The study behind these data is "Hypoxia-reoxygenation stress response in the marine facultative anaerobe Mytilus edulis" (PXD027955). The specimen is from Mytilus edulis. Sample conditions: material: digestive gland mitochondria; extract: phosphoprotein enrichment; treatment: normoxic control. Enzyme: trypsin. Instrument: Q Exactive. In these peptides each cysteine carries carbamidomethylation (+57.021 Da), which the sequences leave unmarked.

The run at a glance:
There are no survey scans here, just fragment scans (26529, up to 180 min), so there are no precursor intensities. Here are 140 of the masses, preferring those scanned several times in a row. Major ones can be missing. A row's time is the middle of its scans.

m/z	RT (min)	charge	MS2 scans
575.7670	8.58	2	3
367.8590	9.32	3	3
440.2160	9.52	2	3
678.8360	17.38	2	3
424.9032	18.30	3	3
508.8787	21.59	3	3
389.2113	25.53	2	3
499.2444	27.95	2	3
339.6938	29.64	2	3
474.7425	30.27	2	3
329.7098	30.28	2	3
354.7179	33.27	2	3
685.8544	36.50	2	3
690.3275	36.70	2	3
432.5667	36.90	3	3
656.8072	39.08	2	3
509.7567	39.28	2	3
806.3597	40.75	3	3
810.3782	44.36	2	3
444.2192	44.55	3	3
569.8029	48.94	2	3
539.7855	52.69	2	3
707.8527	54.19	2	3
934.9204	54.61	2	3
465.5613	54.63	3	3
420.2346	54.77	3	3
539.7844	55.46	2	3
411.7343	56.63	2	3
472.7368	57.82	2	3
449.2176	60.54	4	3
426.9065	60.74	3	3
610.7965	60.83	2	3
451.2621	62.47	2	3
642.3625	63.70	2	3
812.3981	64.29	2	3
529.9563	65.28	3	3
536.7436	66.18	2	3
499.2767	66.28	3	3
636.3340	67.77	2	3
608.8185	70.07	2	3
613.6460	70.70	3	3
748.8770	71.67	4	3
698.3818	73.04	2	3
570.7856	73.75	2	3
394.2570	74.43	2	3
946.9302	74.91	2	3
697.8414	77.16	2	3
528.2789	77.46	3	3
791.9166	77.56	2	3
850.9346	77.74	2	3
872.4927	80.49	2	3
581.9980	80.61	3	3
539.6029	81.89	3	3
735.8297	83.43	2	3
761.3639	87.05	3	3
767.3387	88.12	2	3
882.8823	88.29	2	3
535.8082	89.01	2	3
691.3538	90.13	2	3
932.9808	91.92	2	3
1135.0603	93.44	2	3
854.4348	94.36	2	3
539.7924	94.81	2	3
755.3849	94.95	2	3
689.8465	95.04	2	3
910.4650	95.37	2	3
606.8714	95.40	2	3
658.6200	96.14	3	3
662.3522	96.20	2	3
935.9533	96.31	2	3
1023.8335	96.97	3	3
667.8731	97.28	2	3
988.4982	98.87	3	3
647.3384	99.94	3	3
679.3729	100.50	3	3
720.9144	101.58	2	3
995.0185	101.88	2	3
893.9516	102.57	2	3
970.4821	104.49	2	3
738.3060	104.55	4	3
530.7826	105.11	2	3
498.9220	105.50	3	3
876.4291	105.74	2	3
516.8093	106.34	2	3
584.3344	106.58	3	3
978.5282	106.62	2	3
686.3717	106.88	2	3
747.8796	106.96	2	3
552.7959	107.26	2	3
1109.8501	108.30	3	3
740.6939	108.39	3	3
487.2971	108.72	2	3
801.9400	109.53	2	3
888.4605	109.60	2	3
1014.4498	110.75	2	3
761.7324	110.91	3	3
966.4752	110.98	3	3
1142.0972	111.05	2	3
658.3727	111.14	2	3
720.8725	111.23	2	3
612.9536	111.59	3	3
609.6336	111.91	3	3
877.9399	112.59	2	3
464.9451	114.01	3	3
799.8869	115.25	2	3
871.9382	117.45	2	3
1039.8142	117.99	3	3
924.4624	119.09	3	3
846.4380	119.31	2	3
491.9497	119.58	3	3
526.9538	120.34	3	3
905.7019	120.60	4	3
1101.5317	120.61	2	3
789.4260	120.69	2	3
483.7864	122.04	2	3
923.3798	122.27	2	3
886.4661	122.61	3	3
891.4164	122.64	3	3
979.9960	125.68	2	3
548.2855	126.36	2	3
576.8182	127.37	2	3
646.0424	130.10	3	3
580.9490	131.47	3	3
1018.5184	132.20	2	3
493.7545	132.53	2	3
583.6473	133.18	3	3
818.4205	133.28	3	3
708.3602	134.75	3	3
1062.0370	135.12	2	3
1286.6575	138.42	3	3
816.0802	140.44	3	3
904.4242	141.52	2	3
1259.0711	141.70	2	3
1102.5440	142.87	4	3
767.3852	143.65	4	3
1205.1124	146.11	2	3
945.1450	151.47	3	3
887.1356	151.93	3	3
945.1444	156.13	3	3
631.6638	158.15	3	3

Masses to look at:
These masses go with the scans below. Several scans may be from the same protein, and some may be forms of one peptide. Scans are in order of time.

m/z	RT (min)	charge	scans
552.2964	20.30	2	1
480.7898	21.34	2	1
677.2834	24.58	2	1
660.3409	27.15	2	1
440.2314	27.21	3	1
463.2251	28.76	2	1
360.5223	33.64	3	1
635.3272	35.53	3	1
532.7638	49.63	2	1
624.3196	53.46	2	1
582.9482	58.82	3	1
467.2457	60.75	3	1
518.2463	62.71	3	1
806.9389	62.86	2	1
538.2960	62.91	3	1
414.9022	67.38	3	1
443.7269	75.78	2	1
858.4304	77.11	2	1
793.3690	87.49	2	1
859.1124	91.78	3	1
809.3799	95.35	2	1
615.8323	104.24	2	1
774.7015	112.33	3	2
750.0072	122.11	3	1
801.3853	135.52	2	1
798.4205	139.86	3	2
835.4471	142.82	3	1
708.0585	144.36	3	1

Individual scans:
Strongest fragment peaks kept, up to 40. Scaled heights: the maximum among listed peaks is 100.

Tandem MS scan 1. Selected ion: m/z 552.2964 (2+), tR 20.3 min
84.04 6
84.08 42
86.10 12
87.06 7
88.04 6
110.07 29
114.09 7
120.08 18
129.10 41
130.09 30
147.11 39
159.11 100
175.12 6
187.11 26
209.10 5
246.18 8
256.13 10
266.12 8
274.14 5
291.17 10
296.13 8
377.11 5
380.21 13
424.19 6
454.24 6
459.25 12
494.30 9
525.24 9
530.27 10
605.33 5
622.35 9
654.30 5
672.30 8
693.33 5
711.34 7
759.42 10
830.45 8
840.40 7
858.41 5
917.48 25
Ion assignments:
147.11 y1 +K
246.18 y2 +V
494.30 y4 +TF
622.35 y5 +Q
759.42 y6 +H
380.21 y6++
830.45 y7 +A
917.48 y8 +S
459.25 y8++
187.11 b2 +SV
274.14 b3 +S
711.34 b7
858.41 b8 +F
129.10 y1-H2O
130.09 y1-NH3
605.33 y5-NH3
256.13 b3-H2O
693.33 b7-H2O
840.40 b8-H2O
159.11 a2
209.10 internal AH
266.12 internal HQ
296.13 internal SAH
424.19 internal SAHQ
84.04 imm. Q-NH3
84.08 imm. K-NH3
110.07 imm. H
120.08 imm. F
Best candidate: SVSAHQTFVK
Assignment confidence: 0.99
Protein: Dolichyl-diphosphooligosaccharide--protein glycosyltransferase subunit 2 (MEDL_56107, A0A8S3UP20)

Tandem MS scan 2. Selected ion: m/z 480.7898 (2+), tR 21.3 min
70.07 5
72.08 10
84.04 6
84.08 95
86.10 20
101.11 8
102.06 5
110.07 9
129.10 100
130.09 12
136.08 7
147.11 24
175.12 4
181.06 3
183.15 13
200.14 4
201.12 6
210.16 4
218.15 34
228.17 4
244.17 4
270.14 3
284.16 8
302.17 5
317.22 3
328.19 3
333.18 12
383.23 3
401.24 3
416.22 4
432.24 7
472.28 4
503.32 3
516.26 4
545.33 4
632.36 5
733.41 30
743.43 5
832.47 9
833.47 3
Ion assignments:
147.11 y1 +K
218.15 y2 +A
333.18 y3 +D
432.24 y4 +V
632.36 y6 +SL
733.41 y7 +T
832.47 y8 +V
228.17 b2 +KV
743.43 b7
129.10 y1-H2O
130.09 y1-NH3
200.14 y2-H2O
201.12 y2-NH3
210.16 b2-H2O
101.11 a1
472.28 p-NH3++
284.16 internal TSL-H2O
302.17 internal TSL
328.19 internal LVD
401.24 internal VTSL
72.08 imm. V
84.08 imm. K-NH3
86.10 imm. L/I
Best candidate: KVTSLVDAK
Assignment confidence: 0.99
Protein: Dolichyl-diphosphooligosaccharide--protein glycosyltransferase subunit 2 (MEDL_56107, A0A8S3UP20)

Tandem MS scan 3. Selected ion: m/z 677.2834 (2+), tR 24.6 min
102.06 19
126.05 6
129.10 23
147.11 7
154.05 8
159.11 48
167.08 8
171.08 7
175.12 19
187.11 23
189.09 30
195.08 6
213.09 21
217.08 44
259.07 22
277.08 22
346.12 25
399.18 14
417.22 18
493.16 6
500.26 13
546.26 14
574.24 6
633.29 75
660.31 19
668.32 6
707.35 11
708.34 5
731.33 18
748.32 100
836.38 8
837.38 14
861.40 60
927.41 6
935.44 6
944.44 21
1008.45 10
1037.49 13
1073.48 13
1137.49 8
Ion assignments:
175.12 y1 +R
417.22 y3 +NQ
546.26 y4 +E
633.29 y5 +S
748.32 y6 +D
861.40 y7 +L
1008.45 y8 +M[Oxidation]
1137.49 y9 +E
217.08 b2 +SE
346.12 b3 +E
493.16 b4 +M[Oxidation]
944.44 y8-CH4SO
1073.48 y9-CH4SO
189.09 a2
259.07 internal EM[Oxidation]-H2O
277.08 internal EM[Oxidation]
102.06 imm. E
Best candidate: SEEM[Oxidation]LDSENQR
Assignment confidence: 0.99
Protein: BET1 (MEDL_59640, A0A8S3UYX5)

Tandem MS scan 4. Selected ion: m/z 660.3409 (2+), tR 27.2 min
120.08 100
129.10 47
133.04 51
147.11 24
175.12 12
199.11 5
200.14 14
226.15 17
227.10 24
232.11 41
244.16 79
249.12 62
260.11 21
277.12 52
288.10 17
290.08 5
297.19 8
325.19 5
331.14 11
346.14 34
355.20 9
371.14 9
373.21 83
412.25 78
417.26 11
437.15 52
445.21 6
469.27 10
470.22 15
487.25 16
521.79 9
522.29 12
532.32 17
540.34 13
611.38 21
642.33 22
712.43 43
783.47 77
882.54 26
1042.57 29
Ion assignments:
147.11 y1 +K
244.16 y2 +P
412.25 y4 +PA
540.34 y5 +K
611.38 y6 +A
712.43 y7 +T
783.47 y8 +A
882.54 y9 +V
1042.57 y10 +C
521.79 y10++
277.12 b2 +FE
437.15 b3 +C
129.10 y1-H2O
226.15 y2-H2O
297.19 y3-H2O
249.12 a2
200.14 internal AK
232.11 internal CV-CO
260.11 internal CV
290.08 internal EC
331.14 internal CVA
120.08 imm. F
133.04 imm. C(cam)
522.29 y10++ M+1
Best candidate: FECVATAKPAPK with an M+1 precursor
Assignment confidence: 0.90
Protein: NCAM (MEDL_9544, A0A8S3QLI7)

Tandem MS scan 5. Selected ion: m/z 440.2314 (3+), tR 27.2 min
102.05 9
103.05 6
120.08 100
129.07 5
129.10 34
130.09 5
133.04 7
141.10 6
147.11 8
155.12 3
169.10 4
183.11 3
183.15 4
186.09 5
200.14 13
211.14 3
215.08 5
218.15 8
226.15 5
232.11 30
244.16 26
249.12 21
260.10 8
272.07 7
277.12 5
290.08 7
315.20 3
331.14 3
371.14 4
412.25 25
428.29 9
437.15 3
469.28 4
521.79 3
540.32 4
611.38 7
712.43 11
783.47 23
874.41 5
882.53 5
Ion assignments:
147.11 y1 +K
244.16 y2 +P
315.20 y3 +A
412.25 y4 +P
611.38 y6 +AK
712.43 y7 +T
783.47 y8 +A
882.53 y9 +V
521.79 y10++ +C
277.12 b2 +FE
437.15 b3 +C
129.10 y1-H2O
130.09 y1-NH3
226.15 y2-H2O
249.12 a2
141.10 internal PA-CO
169.10 internal PA
200.14 internal AK
232.11 internal CV-CO
260.10 internal CV
272.07 internal EC-H2O
290.08 internal EC
331.14 internal CVA
102.05 imm. E
120.08 imm. F
133.04 imm. C(cam)
Best candidate: FECVATAKPAPK
Assignment confidence: 0.99
Protein: NCAM (MEDL_9544, A0A8S3QLI7)

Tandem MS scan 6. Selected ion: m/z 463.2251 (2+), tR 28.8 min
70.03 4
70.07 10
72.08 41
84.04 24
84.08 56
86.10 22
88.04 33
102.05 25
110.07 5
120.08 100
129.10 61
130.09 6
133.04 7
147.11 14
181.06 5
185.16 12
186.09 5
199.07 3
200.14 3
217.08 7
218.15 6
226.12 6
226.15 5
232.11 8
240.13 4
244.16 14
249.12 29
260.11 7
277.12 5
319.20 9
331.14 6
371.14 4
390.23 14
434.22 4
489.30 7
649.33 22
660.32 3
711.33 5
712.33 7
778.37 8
Compared with scan 5, this peptide measures about 393.24 Da lighter. Recurring here: that scan's b2 and y1. Moved by the same mass: that scan's y6 to 218.15 (y2 here), y7 to 319.20 (y3 here), y8 to 390.23 (y4 here), y9 to 489.30 (y5 here).
Ion assignments:
147.11 y1 +K
218.15 y2 +A
319.20 y3 +T
390.23 y4 +A
489.30 y5 +V
649.33 y6 +C
778.37 y7 +E
277.12 b2 +FE
129.10 y1-H2O
130.09 y1-NH3
200.14 y2-H2O
249.12 a2
232.11 internal CV-CO
260.11 internal CV
331.14 internal CVA
72.08 imm. V
84.04 imm. E-H2O
84.08 imm. K-NH3
102.05 imm. E
120.08 imm. F
133.04 imm. C(cam)
Best candidate: FECVATAK
Assignment confidence: 0.99
Protein: NCAM (MEDL_9544, A0A8S3QLI7)

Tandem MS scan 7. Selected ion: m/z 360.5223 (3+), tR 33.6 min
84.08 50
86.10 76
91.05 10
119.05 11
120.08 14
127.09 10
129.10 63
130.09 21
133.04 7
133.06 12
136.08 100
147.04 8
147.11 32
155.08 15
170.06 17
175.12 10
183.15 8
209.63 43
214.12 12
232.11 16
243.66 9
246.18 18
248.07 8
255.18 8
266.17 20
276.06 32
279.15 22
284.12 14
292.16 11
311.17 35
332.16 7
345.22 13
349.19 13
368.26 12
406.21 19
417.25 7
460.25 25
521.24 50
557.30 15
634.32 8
Ion assignments:
147.11 y1 +K
246.18 y2 +V
406.21 y3 +C
521.24 y4 +D
634.32 y5 +I
292.16 b2 +YK
349.19 b3 +G
129.10 y1-H2O
130.09 y1-NH3
332.16 b3-NH3
127.09 internal GP-CO
155.08 internal GP
248.07 internal DC-CO
276.06 internal DC
84.08 imm. K-NH3
86.10 imm. L/I
133.04 imm. C(cam)
136.08 imm. Y
Best candidate: YKGPIDCVK
Assignment confidence: 0.99
Protein: Citrate transport protein (MEDL_48288, A0A8S3TWG4)

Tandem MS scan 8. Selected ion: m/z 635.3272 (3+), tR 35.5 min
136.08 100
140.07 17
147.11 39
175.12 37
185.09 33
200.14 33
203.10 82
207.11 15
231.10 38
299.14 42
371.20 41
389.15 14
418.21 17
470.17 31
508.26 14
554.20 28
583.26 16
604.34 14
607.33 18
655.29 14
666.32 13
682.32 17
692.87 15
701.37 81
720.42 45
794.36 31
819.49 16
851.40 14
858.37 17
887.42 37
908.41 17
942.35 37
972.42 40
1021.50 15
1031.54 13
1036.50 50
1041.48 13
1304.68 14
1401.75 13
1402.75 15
Ion assignments:
147.11 y1 +K
371.20 y3 +HS
508.26 y4 +H
607.33 y5 +V
720.42 y6 +L
819.49 y7 +V
1304.68 y11
701.37 y12++ +P
231.10 b2 +TE
972.42 b9
203.10 a2
389.15 internal CDL
470.17 internal PPCD
583.26 internal PPCDL
682.32 internal PPCDLV
Best candidate: TESGKPPCDLVLVHHSK
Assignment confidence: 0.99
Protein: Uncharacterized protein (MEDL_55394, A0A8S3UHJ9)

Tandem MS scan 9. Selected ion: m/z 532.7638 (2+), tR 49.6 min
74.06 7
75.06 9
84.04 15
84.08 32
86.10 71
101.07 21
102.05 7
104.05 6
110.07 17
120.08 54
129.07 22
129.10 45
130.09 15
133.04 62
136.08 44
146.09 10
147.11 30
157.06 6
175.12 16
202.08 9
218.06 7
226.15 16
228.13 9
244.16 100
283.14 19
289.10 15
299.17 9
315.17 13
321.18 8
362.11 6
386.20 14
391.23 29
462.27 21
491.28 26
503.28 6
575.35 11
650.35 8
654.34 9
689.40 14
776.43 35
Ion assignments:
147.11 y1 +K
244.16 y2 +P
391.23 y3 +F
462.27 y4 +A
575.35 y5 +I
689.40 y6 +N
776.43 y7 +S
129.07 b2 +AG
289.10 b3 +C
129.10 y1-H2O
130.09 y1-NH3
226.15 y2-H2O
101.07 a2
202.08 internal SN
218.06 internal GC
228.13 internal NI
299.17 internal NIA
315.17 internal SNI
362.11 internal CSN
386.20 internal SNIA
84.08 imm. K-NH3
86.10 imm. L/I
120.08 imm. F
133.04 imm. C(cam)
Best candidate: AGCSNIAFPK
Assignment confidence: 0.99
Protein: Sodium/glucose cotransporter 4 (MEDL_7989, A0A8S3QBX6)

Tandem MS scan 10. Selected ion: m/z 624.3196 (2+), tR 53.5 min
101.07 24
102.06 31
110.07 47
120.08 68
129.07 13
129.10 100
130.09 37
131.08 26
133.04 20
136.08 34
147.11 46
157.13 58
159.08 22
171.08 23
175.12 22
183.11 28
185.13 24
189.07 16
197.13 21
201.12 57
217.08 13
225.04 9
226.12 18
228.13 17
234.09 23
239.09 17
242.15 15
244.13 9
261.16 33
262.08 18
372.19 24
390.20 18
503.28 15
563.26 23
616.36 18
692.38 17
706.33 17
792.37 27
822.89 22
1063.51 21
Ion assignments:
147.11 y1 +K
261.16 y2 +N
390.20 y3 +E
503.28 y4 +I
616.36 y5 +L
262.08 b2 +CT
129.10 y1-H2O
130.09 y1-NH3
244.13 y2-NH3
372.19 y3-H2O
133.04 a1
234.09 a2
101.07 imm. Q
102.06 imm. E
Best candidate: CTEQILIENK
Assignment confidence: 0.99
Protein: SPG7 (MEDL_35128, A0A8S3SYF0)

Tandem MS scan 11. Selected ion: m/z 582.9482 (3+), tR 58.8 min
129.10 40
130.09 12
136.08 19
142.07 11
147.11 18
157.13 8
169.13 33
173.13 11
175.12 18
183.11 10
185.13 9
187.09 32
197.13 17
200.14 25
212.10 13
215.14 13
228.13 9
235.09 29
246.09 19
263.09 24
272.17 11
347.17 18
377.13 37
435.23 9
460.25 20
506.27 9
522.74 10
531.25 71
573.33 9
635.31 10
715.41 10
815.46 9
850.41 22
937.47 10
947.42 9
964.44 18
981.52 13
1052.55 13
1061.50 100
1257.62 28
Ion assignments:
147.11 y1 +K
506.27 y4 +ACK
635.31 y5 +E
850.41 y7 +SQ
964.44 y8 +N
1061.50 y9 +P
531.25 y9++
1257.62 y11 +PV
263.09 b2 +MM
377.13 b3 +N
129.10 y1-H2O
130.09 y1-NH3
947.42 y8-NH3
522.74 y9-NH3++
235.09 a2
169.13 internal PV-CO
197.13 internal PV
200.14 internal NI-CO
212.10 internal PN
228.13 internal NI
246.09 internal MN
Best candidate: MMNIPVPNSQEACKK
Assignment confidence: 0.99
Protein: Dolichyl-diphosphooligosaccharide--protein glycosyltransferase subunit 2 (MEDL_56107, A0A8S3UP20)

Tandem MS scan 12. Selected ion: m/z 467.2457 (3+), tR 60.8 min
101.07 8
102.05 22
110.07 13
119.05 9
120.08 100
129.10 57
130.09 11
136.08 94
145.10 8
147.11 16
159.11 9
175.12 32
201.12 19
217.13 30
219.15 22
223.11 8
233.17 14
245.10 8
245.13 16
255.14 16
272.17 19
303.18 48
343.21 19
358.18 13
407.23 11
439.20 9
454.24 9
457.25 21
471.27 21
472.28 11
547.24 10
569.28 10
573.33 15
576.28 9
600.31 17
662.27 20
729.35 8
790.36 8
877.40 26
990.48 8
Ion assignments:
175.12 y1 +R
272.17 y2 +P
343.21 y3 +A
471.27 y4 +Q
600.31 y5 +E
729.35 y6 +E
245.10 b2 +M[Oxidation]P
358.18 b3 +L
457.25 b4 +V
255.14 y2-NH3
454.24 y4-NH3
101.07 imm. Q
102.05 imm. E
Best candidate: M[Oxidation]PLVITEEQAPR
Assignment confidence: 0.99
Protein: NCAM (MEDL_9544, A0A8S3QLI7)

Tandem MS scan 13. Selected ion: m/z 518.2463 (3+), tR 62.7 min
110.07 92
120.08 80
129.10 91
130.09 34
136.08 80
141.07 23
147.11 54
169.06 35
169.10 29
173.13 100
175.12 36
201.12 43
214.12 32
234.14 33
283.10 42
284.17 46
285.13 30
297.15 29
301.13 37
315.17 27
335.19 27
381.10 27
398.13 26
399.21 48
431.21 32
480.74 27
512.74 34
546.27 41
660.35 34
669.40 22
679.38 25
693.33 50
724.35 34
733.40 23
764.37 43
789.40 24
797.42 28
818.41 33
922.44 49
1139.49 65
Ion assignments:
147.11 y1 +K
284.17 y2 +H
546.27 y4 +DF
693.33 y5 +F
764.37 y6 +A
922.44 y8 +GT
1139.49 y10 +GC
214.12 b2 +VN
315.17 b3 +T
129.10 y1-H2O
130.09 y1-NH3
297.15 b3-H2O
110.07 imm. H
120.08 imm. F
Best candidate: VNTVGCGTAFDFHK
Assignment confidence: 0.99
Protein: DNAI1 (MEDL_55957, A0A8S3UJ48)

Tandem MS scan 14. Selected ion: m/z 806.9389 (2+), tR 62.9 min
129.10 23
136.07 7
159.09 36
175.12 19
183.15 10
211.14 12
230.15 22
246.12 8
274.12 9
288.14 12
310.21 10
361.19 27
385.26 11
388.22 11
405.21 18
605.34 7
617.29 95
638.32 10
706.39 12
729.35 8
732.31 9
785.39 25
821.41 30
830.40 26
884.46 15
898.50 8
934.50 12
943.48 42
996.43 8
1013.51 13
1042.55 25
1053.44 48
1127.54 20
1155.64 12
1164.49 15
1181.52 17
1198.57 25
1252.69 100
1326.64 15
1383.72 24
Ion assignments:
175.12 y1 +R
729.35 y6
830.40 y7 +T
943.48 y8 +I
1042.55 y9 +V
1155.64 y10 +L
1252.69 y11 +P
1383.72 y12 +M
230.15 b2 +TK
361.19 b3 +M
310.21 internal PLV
Best candidate: TKMPLVITEEQAPR
Assignment confidence: 0.99
Protein: NCAM (MEDL_9544, A0A8S3QLI7)
Probably mixed in: WTQANEVFYGKDR, charge 2, m/z 807.39; its peaks: y5 638.32, y6 785.39, y7 884.46, y8 1013.51, y9 1127.54, y10 1198.57, y11 1326.64

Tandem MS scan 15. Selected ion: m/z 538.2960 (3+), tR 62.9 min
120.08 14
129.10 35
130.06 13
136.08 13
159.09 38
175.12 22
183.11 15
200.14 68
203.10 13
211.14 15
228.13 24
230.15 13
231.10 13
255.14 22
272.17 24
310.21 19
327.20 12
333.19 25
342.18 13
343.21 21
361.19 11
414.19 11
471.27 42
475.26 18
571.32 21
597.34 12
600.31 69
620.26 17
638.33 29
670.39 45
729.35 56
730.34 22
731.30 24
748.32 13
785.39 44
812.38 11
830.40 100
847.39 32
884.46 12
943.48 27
Same neutral mass as scan 14, in a different charge state and at about the same time. The peaks in common include scan 14's b2, b3, y1, y6, y7 and y8.
Ion assignments:
175.12 y1 +R
272.17 y2 +P
343.21 y3 +A
471.27 y4 +Q
600.31 y5 +E
729.35 y6 +E
830.40 y7 +T
943.48 y8 +I
230.15 b2 +TK
361.19 b3 +M
571.32 b5 +PL
670.39 b6 +V
255.14 y2-NH3
333.19 a3
203.10 internal TE-CO
211.14 internal PL
231.10 internal TE
310.21 internal PLV
342.18 internal MPL
Best candidate: TKMPLVITEEQAPR
Assignment confidence: 0.99
Protein: NCAM (MEDL_9544, A0A8S3QLI7)

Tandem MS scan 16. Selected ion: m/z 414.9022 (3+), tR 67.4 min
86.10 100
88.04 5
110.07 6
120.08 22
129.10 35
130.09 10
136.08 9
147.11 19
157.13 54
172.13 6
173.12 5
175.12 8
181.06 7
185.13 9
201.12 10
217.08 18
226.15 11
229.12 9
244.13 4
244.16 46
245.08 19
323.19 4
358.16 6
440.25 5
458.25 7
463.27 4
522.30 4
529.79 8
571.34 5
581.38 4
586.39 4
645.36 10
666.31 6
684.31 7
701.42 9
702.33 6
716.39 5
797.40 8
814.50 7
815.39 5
Ion assignments:
147.11 y1 +K
244.16 y2 +P
586.39 y5 +KTI
701.42 y6 +D
814.50 y7 +L
529.79 y9++ +DE
185.13 b2 +AL
129.10 y1-H2O
130.09 y1-NH3
226.15 y2-H2O
463.27 y8-H2O++
157.13 a2
201.12 internal LD-CO
217.08 internal DE-CO
229.12 internal LD
244.13 internal DK
245.08 internal DE
358.16 internal LDE
86.10 imm. L/I
88.04 imm. D
Best candidate: ALDELDKTIPK
Assignment confidence: 0.99
Protein: ARHGAP44 (MEDL_34621, A0A8S3SK59)

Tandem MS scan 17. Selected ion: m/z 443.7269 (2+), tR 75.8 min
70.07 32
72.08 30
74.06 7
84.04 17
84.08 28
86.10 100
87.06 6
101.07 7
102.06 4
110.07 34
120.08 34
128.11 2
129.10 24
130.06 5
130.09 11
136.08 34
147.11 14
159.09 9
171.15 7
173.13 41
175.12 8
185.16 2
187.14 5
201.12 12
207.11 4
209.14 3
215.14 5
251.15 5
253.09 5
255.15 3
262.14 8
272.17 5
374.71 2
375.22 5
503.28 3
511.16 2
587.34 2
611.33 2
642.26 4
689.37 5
Ion assignments: none
Best candidate: unknown

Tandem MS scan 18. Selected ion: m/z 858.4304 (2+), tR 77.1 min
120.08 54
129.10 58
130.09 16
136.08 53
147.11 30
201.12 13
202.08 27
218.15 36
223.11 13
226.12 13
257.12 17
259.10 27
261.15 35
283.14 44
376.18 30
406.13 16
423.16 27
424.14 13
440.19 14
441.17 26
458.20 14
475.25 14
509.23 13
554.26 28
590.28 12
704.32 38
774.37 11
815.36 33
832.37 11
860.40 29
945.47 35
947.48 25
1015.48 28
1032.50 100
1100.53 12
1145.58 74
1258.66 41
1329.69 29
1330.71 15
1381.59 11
Ion assignments:
147.11 y1 +K
261.15 y2 +N
376.18 y3 +D
475.25 y4 +V
590.28 y5 +D
704.32 y6 +N
945.47 y8 +LQ
1032.50 y9 +S
1145.58 y10 +I
1258.66 y11 +L
1329.69 y12 +A
202.08 b2 +SN
259.10 b3 +G
458.20 b5 +QA
129.10 y1-H2O
130.09 y1-NH3
815.36 y7-NH3
440.19 b5-H2O
441.17 b5-NH3
554.26 b6-NH3
201.12 internal IS
257.12 internal GQA
Best candidate: SNGQALISLQNDVDNK
Assignment confidence: 0.99
Protein: Acyl-CoA dehydrogenase family member 11 (MEDL_29000, A0A8S3S3K2)

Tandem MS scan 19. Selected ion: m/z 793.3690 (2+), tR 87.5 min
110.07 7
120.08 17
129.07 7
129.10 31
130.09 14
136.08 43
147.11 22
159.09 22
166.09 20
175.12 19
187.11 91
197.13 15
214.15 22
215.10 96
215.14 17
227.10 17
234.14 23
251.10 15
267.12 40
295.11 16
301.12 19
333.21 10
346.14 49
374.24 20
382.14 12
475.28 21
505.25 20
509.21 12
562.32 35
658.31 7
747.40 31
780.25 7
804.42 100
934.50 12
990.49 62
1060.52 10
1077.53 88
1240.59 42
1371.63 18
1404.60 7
Ion assignments:
147.11 y1 +K
374.24 y3 +NI
475.28 y4 +T
562.32 y5 +S
747.40 y7 +GQ
804.42 y8 +G
990.49 y9 +W
1077.53 y10 +S
1240.59 y11 +Y
1371.63 y12 +M
215.10 b2 +DV
346.14 b3 +M
509.21 b4 +Y
129.10 y1-H2O
130.09 y1-NH3
187.11 a2
251.10 internal YS
267.12 internal MY-CO
295.11 internal MY
382.14 internal MYS
136.08 imm. Y
159.09 imm. W
Best candidate: DVMYSWGGQSTNIK
Assignment confidence: 0.99
Protein: NCAM (MEDL_9544, A0A8S3QLI7)

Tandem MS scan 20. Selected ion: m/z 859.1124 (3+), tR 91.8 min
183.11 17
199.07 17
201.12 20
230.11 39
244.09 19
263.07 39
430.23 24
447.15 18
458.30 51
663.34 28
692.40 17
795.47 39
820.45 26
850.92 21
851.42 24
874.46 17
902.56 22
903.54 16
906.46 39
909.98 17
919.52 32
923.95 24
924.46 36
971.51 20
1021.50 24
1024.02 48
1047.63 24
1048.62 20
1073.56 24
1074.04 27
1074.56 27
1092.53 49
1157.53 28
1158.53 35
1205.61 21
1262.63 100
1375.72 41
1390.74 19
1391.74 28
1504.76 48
Ion assignments:
663.34 y6
906.46 y8 +KD
1021.50 y9 +D
1092.53 y10 +A
1205.61 y11 +I
1262.63 y12 +G
1375.72 y13 +I
1504.76 y14 +E
923.95 y17++ +ENV
1024.02 y19++ +SI
1073.56 y20++ +V
201.12 b2 +VT
430.23 b4 +TQ
850.92 y16-NH3++
971.51 y18-H2O++
183.11 b2-H2O
230.11 internal TQ
244.09 internal EN
851.42 y16-NH3++ M+1
924.46 y17++ M+1
Best candidate: VTTQVSIENVEIGIADKDQTTASR
Assignment confidence: 0.99
Protein: Dolichyl-diphosphooligosaccharide--protein glycosyltransferase subunit 2 (MEDL_56107, A0A8S3UP20)

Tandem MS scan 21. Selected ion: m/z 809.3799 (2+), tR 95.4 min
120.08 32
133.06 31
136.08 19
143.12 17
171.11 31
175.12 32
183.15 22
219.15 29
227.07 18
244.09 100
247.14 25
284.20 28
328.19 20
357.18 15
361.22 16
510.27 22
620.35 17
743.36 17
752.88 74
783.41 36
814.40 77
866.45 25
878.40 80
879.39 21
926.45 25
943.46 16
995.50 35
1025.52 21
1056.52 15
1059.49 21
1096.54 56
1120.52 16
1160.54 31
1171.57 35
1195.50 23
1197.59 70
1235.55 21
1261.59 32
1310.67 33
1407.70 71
Ion assignments:
175.12 y1 +R
620.35 y5
783.41 y6 +Y
1059.49 y8 +EM[Oxidation]
1160.54 y9 +T
1261.59 y10 +T
244.09 b2 +DQ
357.18 b3 +L
866.45 y7-CH4SO
995.50 y8-CH4SO
1096.54 y9-CH4SO
1197.59 y10-CH4SO
1310.67 y11-CH4SO
743.36 y12-NH3++
227.07 b2-NH3
120.08 imm. F
136.08 imm. Y
Best candidate: DQLTTEM[Oxidation]YNFIAR
Assignment confidence: 0.99
Protein: ARHGAP44 (MEDL_34621, A0A8S3SK59)

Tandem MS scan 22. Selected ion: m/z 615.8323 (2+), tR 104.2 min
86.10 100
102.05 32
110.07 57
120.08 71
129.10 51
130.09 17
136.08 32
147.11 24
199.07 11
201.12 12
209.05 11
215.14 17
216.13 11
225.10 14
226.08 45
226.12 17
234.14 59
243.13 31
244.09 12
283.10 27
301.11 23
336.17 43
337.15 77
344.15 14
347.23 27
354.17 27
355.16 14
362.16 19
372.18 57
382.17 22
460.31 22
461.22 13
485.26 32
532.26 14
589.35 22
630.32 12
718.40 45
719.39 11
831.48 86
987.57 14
Ion assignments:
147.11 y1 +K
234.14 y2 +S
347.23 y3 +I
460.31 y4 +L
589.35 y5 +E
718.40 y6 +E
831.48 y7 +L
987.57 y9 +GV
244.09 b2 +EN
301.11 b3 +G
129.10 y1-H2O
130.09 y1-NH3
216.13 y2-H2O
226.08 b2-H2O
283.10 b3-H2O
382.17 b4-H2O
102.05 a1
201.12 internal IS
215.14 internal LE-CO
243.13 internal LE
372.18 internal LEE
485.26 internal LEEL
86.10 imm. L/I
Best candidate: ENGVLEELISK
Assignment confidence: 0.99
Protein: Uncharacterized protein (MEDL_55394, A0A8S3UHJ9)

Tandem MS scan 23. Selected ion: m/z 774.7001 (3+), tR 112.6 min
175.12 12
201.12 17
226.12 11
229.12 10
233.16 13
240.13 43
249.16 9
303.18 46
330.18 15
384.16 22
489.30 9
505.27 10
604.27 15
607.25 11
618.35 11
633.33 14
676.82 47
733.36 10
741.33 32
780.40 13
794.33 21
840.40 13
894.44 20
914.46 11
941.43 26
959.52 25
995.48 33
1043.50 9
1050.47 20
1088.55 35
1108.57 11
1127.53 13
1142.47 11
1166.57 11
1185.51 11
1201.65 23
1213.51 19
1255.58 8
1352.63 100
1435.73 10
Ion assignments: none
Best candidate: no peptide assigned

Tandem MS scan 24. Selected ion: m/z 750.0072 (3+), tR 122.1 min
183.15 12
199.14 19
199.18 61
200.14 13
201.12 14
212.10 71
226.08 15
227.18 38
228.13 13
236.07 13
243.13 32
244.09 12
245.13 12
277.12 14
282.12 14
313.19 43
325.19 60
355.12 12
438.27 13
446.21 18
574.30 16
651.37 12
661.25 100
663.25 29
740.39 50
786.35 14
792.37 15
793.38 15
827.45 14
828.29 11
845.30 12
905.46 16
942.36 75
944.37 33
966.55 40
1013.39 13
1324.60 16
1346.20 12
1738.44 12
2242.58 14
Ion assignments: none
Best candidate: not identified

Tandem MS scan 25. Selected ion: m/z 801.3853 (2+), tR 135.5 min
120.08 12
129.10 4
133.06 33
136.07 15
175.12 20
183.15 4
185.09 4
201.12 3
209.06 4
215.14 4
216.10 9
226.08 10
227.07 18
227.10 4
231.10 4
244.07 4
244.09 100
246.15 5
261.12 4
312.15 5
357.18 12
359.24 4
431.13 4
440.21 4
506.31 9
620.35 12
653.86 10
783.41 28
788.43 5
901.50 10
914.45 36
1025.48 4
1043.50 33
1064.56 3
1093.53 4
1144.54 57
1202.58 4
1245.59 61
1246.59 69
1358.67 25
Relative to scan 21, this peptide measures about 15.99 Da lighter. Shared peaks include scan 21's b2, b3, y1, y5 and y6. Moved by the same mass: that scan's y8 to 1043.50, y9 to 1144.54, y10 to 1245.59.
Ion assignments:
175.12 y1 +R
246.15 y2 +A
359.24 y3 +I
506.31 y4 +F
620.35 y5 +N
783.41 y6 +Y
914.45 y7 +M
1043.50 y8 +E
1144.54 y9 +T
1245.59 y10 +T
1358.67 y11 +L
244.09 b2 +DQ
357.18 b3 +L
1025.48 y8-H2O
226.08 b2-H2O
227.07 b2-NH3
440.21 b4-H2O
216.10 a2
215.14 internal LT
231.10 internal TE
120.08 imm. F
136.07 imm. Y
1246.59 y10 M+1
Best candidate: DQLTTEMYNFIAR
Assignment confidence: 0.99
Protein: ARHGAP44 (MEDL_34621, A0A8S3SK59)

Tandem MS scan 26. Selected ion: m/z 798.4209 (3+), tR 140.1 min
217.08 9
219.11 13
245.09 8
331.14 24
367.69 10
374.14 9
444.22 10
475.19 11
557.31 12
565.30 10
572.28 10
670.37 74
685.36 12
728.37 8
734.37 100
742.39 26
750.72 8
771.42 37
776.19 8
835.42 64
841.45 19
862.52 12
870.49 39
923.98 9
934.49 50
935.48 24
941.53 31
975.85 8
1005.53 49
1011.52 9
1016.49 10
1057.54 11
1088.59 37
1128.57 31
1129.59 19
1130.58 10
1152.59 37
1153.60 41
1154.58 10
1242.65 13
Ion assignments:
734.37 y6
367.69 y6++
835.42 y7 +T
934.49 y8 +V
1005.53 y9 +A
1152.59 y10 +F
444.22 b4
557.31 b5 +L
685.36 b7 +GA
742.39 b8 +G
841.45 b9 +V
1057.54 b11 +SE
1128.57 b12 +A
670.37 y6-CH4SO
771.42 y7-CH4SO
870.49 y8-CH4SO
941.53 y9-CH4SO
1088.59 y10-CH4SO
217.08 internal SE
219.11 internal FA
245.09 internal PM[Oxidation]
331.14 internal LCG
374.14 internal PM[Oxidation]E
475.19 internal TPM[Oxidation]E
1153.60 y10 M+1
Best candidate: LLCGLGAGVSEAIFAVTPM[Oxidation]ETLK
Assignment confidence: 0.99
Protein: Citrate transport protein (MEDL_48288, A0A8S3TWG4)

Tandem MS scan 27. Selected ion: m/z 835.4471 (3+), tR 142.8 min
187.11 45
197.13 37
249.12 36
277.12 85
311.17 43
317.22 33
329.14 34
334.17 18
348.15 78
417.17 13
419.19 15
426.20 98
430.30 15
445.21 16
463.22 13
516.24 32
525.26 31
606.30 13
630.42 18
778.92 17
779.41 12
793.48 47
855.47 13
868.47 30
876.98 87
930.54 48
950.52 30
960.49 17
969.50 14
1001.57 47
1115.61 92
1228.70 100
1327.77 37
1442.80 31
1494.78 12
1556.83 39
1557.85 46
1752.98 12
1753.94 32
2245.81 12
Ion assignments:
317.22 y3 +GLK
430.30 y4 +L
630.42 y6 +SI
793.48 y7 +Y
930.54 y8 +H
1001.57 y9 +A
1115.61 y10 +N
1228.70 y11 +I
1327.77 y12 +V
1442.80 y13 +D
1556.83 y14 +N
778.92 y14++
1752.98 y16 +PV
876.98 y16++
950.52 y17++ +F
187.11 b2 +SV
334.17 b3 +F
463.22 b4 +E
868.47 y16-NH3++
445.21 b4-H2O
516.24 b5-H2O
197.13 internal PV
249.12 internal FE-CO
277.12 internal FE
311.17 internal PVN
329.14 internal VND
348.15 internal FEA
419.19 internal FEAA
426.20 internal PVND
525.26 internal PVNDV
1557.85 y14 M+1
Best candidate: SVFEAAFPVNDVINAHYSILGLK
Assignment confidence: 0.99
Protein: Dolichyl-diphosphooligosaccharide--protein glycosyltransferase subunit 2 (MEDL_56107, A0A8S3UP20)

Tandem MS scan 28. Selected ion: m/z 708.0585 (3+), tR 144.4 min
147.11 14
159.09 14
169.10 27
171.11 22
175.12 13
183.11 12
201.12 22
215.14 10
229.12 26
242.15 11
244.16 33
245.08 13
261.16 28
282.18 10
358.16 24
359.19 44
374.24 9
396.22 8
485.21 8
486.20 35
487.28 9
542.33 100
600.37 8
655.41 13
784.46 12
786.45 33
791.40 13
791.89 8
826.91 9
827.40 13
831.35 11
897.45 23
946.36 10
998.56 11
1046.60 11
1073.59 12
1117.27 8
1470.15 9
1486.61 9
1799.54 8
Ion assignments:
147.11 y1 +K
261.16 y2 +N
374.24 y3 +I
542.33 y5 +PA
655.41 y6 +I
784.46 y7 +E
998.56 y9 +DV
171.11 b2 +AV
897.45 b8
282.18 internal IPA
485.21 internal QPMQ
486.20 internal PMQE
Best candidate: AVLQPMQEILDVEIPAINK with an M+1 precursor
Assignment confidence: 0.99
Protein: ARHGAP44 (MEDL_34621, A0A8S3SK59)

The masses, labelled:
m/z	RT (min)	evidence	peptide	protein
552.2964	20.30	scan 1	SVSAHQTFVK	Dolichyl-diphosphooligosaccharide--protein glycosyltransferase subunit 2 (A0A8S3UP20)
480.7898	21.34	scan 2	KVTSLVDAK	Dolichyl-diphosphooligosaccharide--protein glycosyltransferase subunit 2 (A0A8S3UP20)
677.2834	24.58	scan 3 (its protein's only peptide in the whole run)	SEEM[Oxidation]LDSENQR	BET1 (A0A8S3UYX5) (rests on one peptide)
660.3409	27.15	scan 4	FECVATAKPAPK with an M+1 precursor	NCAM (A0A8S3QLI7)
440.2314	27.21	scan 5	FECVATAKPAPK	NCAM (A0A8S3QLI7)
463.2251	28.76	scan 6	FECVATAK	NCAM (A0A8S3QLI7)
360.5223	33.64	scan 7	YKGPIDCVK	Citrate transport protein (A0A8S3TWG4)
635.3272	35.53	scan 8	TESGKPPCDLVLVHHSK	Uncharacterized protein (A0A8S3UHJ9)
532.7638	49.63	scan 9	AGCSNIAFPK	Sodium/glucose cotransporter 4 (A0A8S3QBX6)
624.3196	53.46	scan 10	CTEQILIENK	SPG7 (A0A8S3SYF0)
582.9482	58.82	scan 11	MMNIPVPNSQEACKK	Dolichyl-diphosphooligosaccharide--protein glycosyltransferase subunit 2 (A0A8S3UP20)
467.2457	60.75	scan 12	M[Oxidation]PLVITEEQAPR	NCAM (A0A8S3QLI7)
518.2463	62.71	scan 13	VNTVGCGTAFDFHK	DNAI1 (A0A8S3UJ48)
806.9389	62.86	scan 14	TKMPLVITEEQAPR	NCAM (A0A8S3QLI7)
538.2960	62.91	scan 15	TKMPLVITEEQAPR	NCAM (A0A8S3QLI7)
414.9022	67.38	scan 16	ALDELDKTIPK	ARHGAP44 (A0A8S3SK59)
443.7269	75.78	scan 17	unassigned	-
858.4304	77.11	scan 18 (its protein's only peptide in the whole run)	SNGQALISLQNDVDNK	Acyl-CoA dehydrogenase family member 11 (A0A8S3S3K2) (rests on one peptide)
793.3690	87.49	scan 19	DVMYSWGGQSTNIK	NCAM (A0A8S3QLI7)
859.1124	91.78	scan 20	VTTQVSIENVEIGIADKDQTTASR	Dolichyl-diphosphooligosaccharide--protein glycosyltransferase subunit 2 (A0A8S3UP20)
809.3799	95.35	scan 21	DQLTTEM[Oxidation]YNFIAR	ARHGAP44 (A0A8S3SK59)
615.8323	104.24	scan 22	ENGVLEELISK	Uncharacterized protein (A0A8S3UHJ9)
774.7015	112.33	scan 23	unassigned	-
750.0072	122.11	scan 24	unassigned	-
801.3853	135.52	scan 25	DQLTTEMYNFIAR	ARHGAP44 (A0A8S3SK59)
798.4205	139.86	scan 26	LLCGLGAGVSEAIFAVTPM[Oxidation]ETLK	Citrate transport protein (A0A8S3TWG4)
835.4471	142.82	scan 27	SVFEAAFPVNDVINAHYSILGLK	Dolichyl-diphosphooligosaccharide--protein glycosyltransferase subunit 2 (A0A8S3UP20)
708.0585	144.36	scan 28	AVLQPMQEILDVEIPAINK with an M+1 precursor	ARHGAP44 (A0A8S3SK59)

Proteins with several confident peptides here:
- Scans 1, 2, 11, 20 and 27: 5 peptides of Dolichyl-diphosphooligosaccharide--protein glycosyltransferase subunit 2 (MEDL_56107, A0A8S3UP20). These scans cover residues 36-81, 370-393 and 429-438 of its 612 residues.
- Scans 4, 5, 6, 12, 14, 15 and 19: 5 peptides of NCAM (MEDL_9544, A0A8S3QLI7). These scans cover residues 109-122, 223-234 and 409-422 of its 566 residues.
- Scans 7 and 26: 2 peptides of Citrate transport protein (MEDL_48288, A0A8S3TWG4). These scans cover residues 39-47 and 99-121 of its 285 residues.
- Scans 8 and 22: 2 peptides of Uncharacterized protein (MEDL_55394, A0A8S3UHJ9). These scans cover residues 337-353 and 383-393 of its 513 residues.
- Scans 16, 21, 25 and 28: 3 peptides of ARHGAP44 (MEDL_34621, A0A8S3SK59). These scans cover residues 124-142, 201-213 and 235-245 of its 881 residues.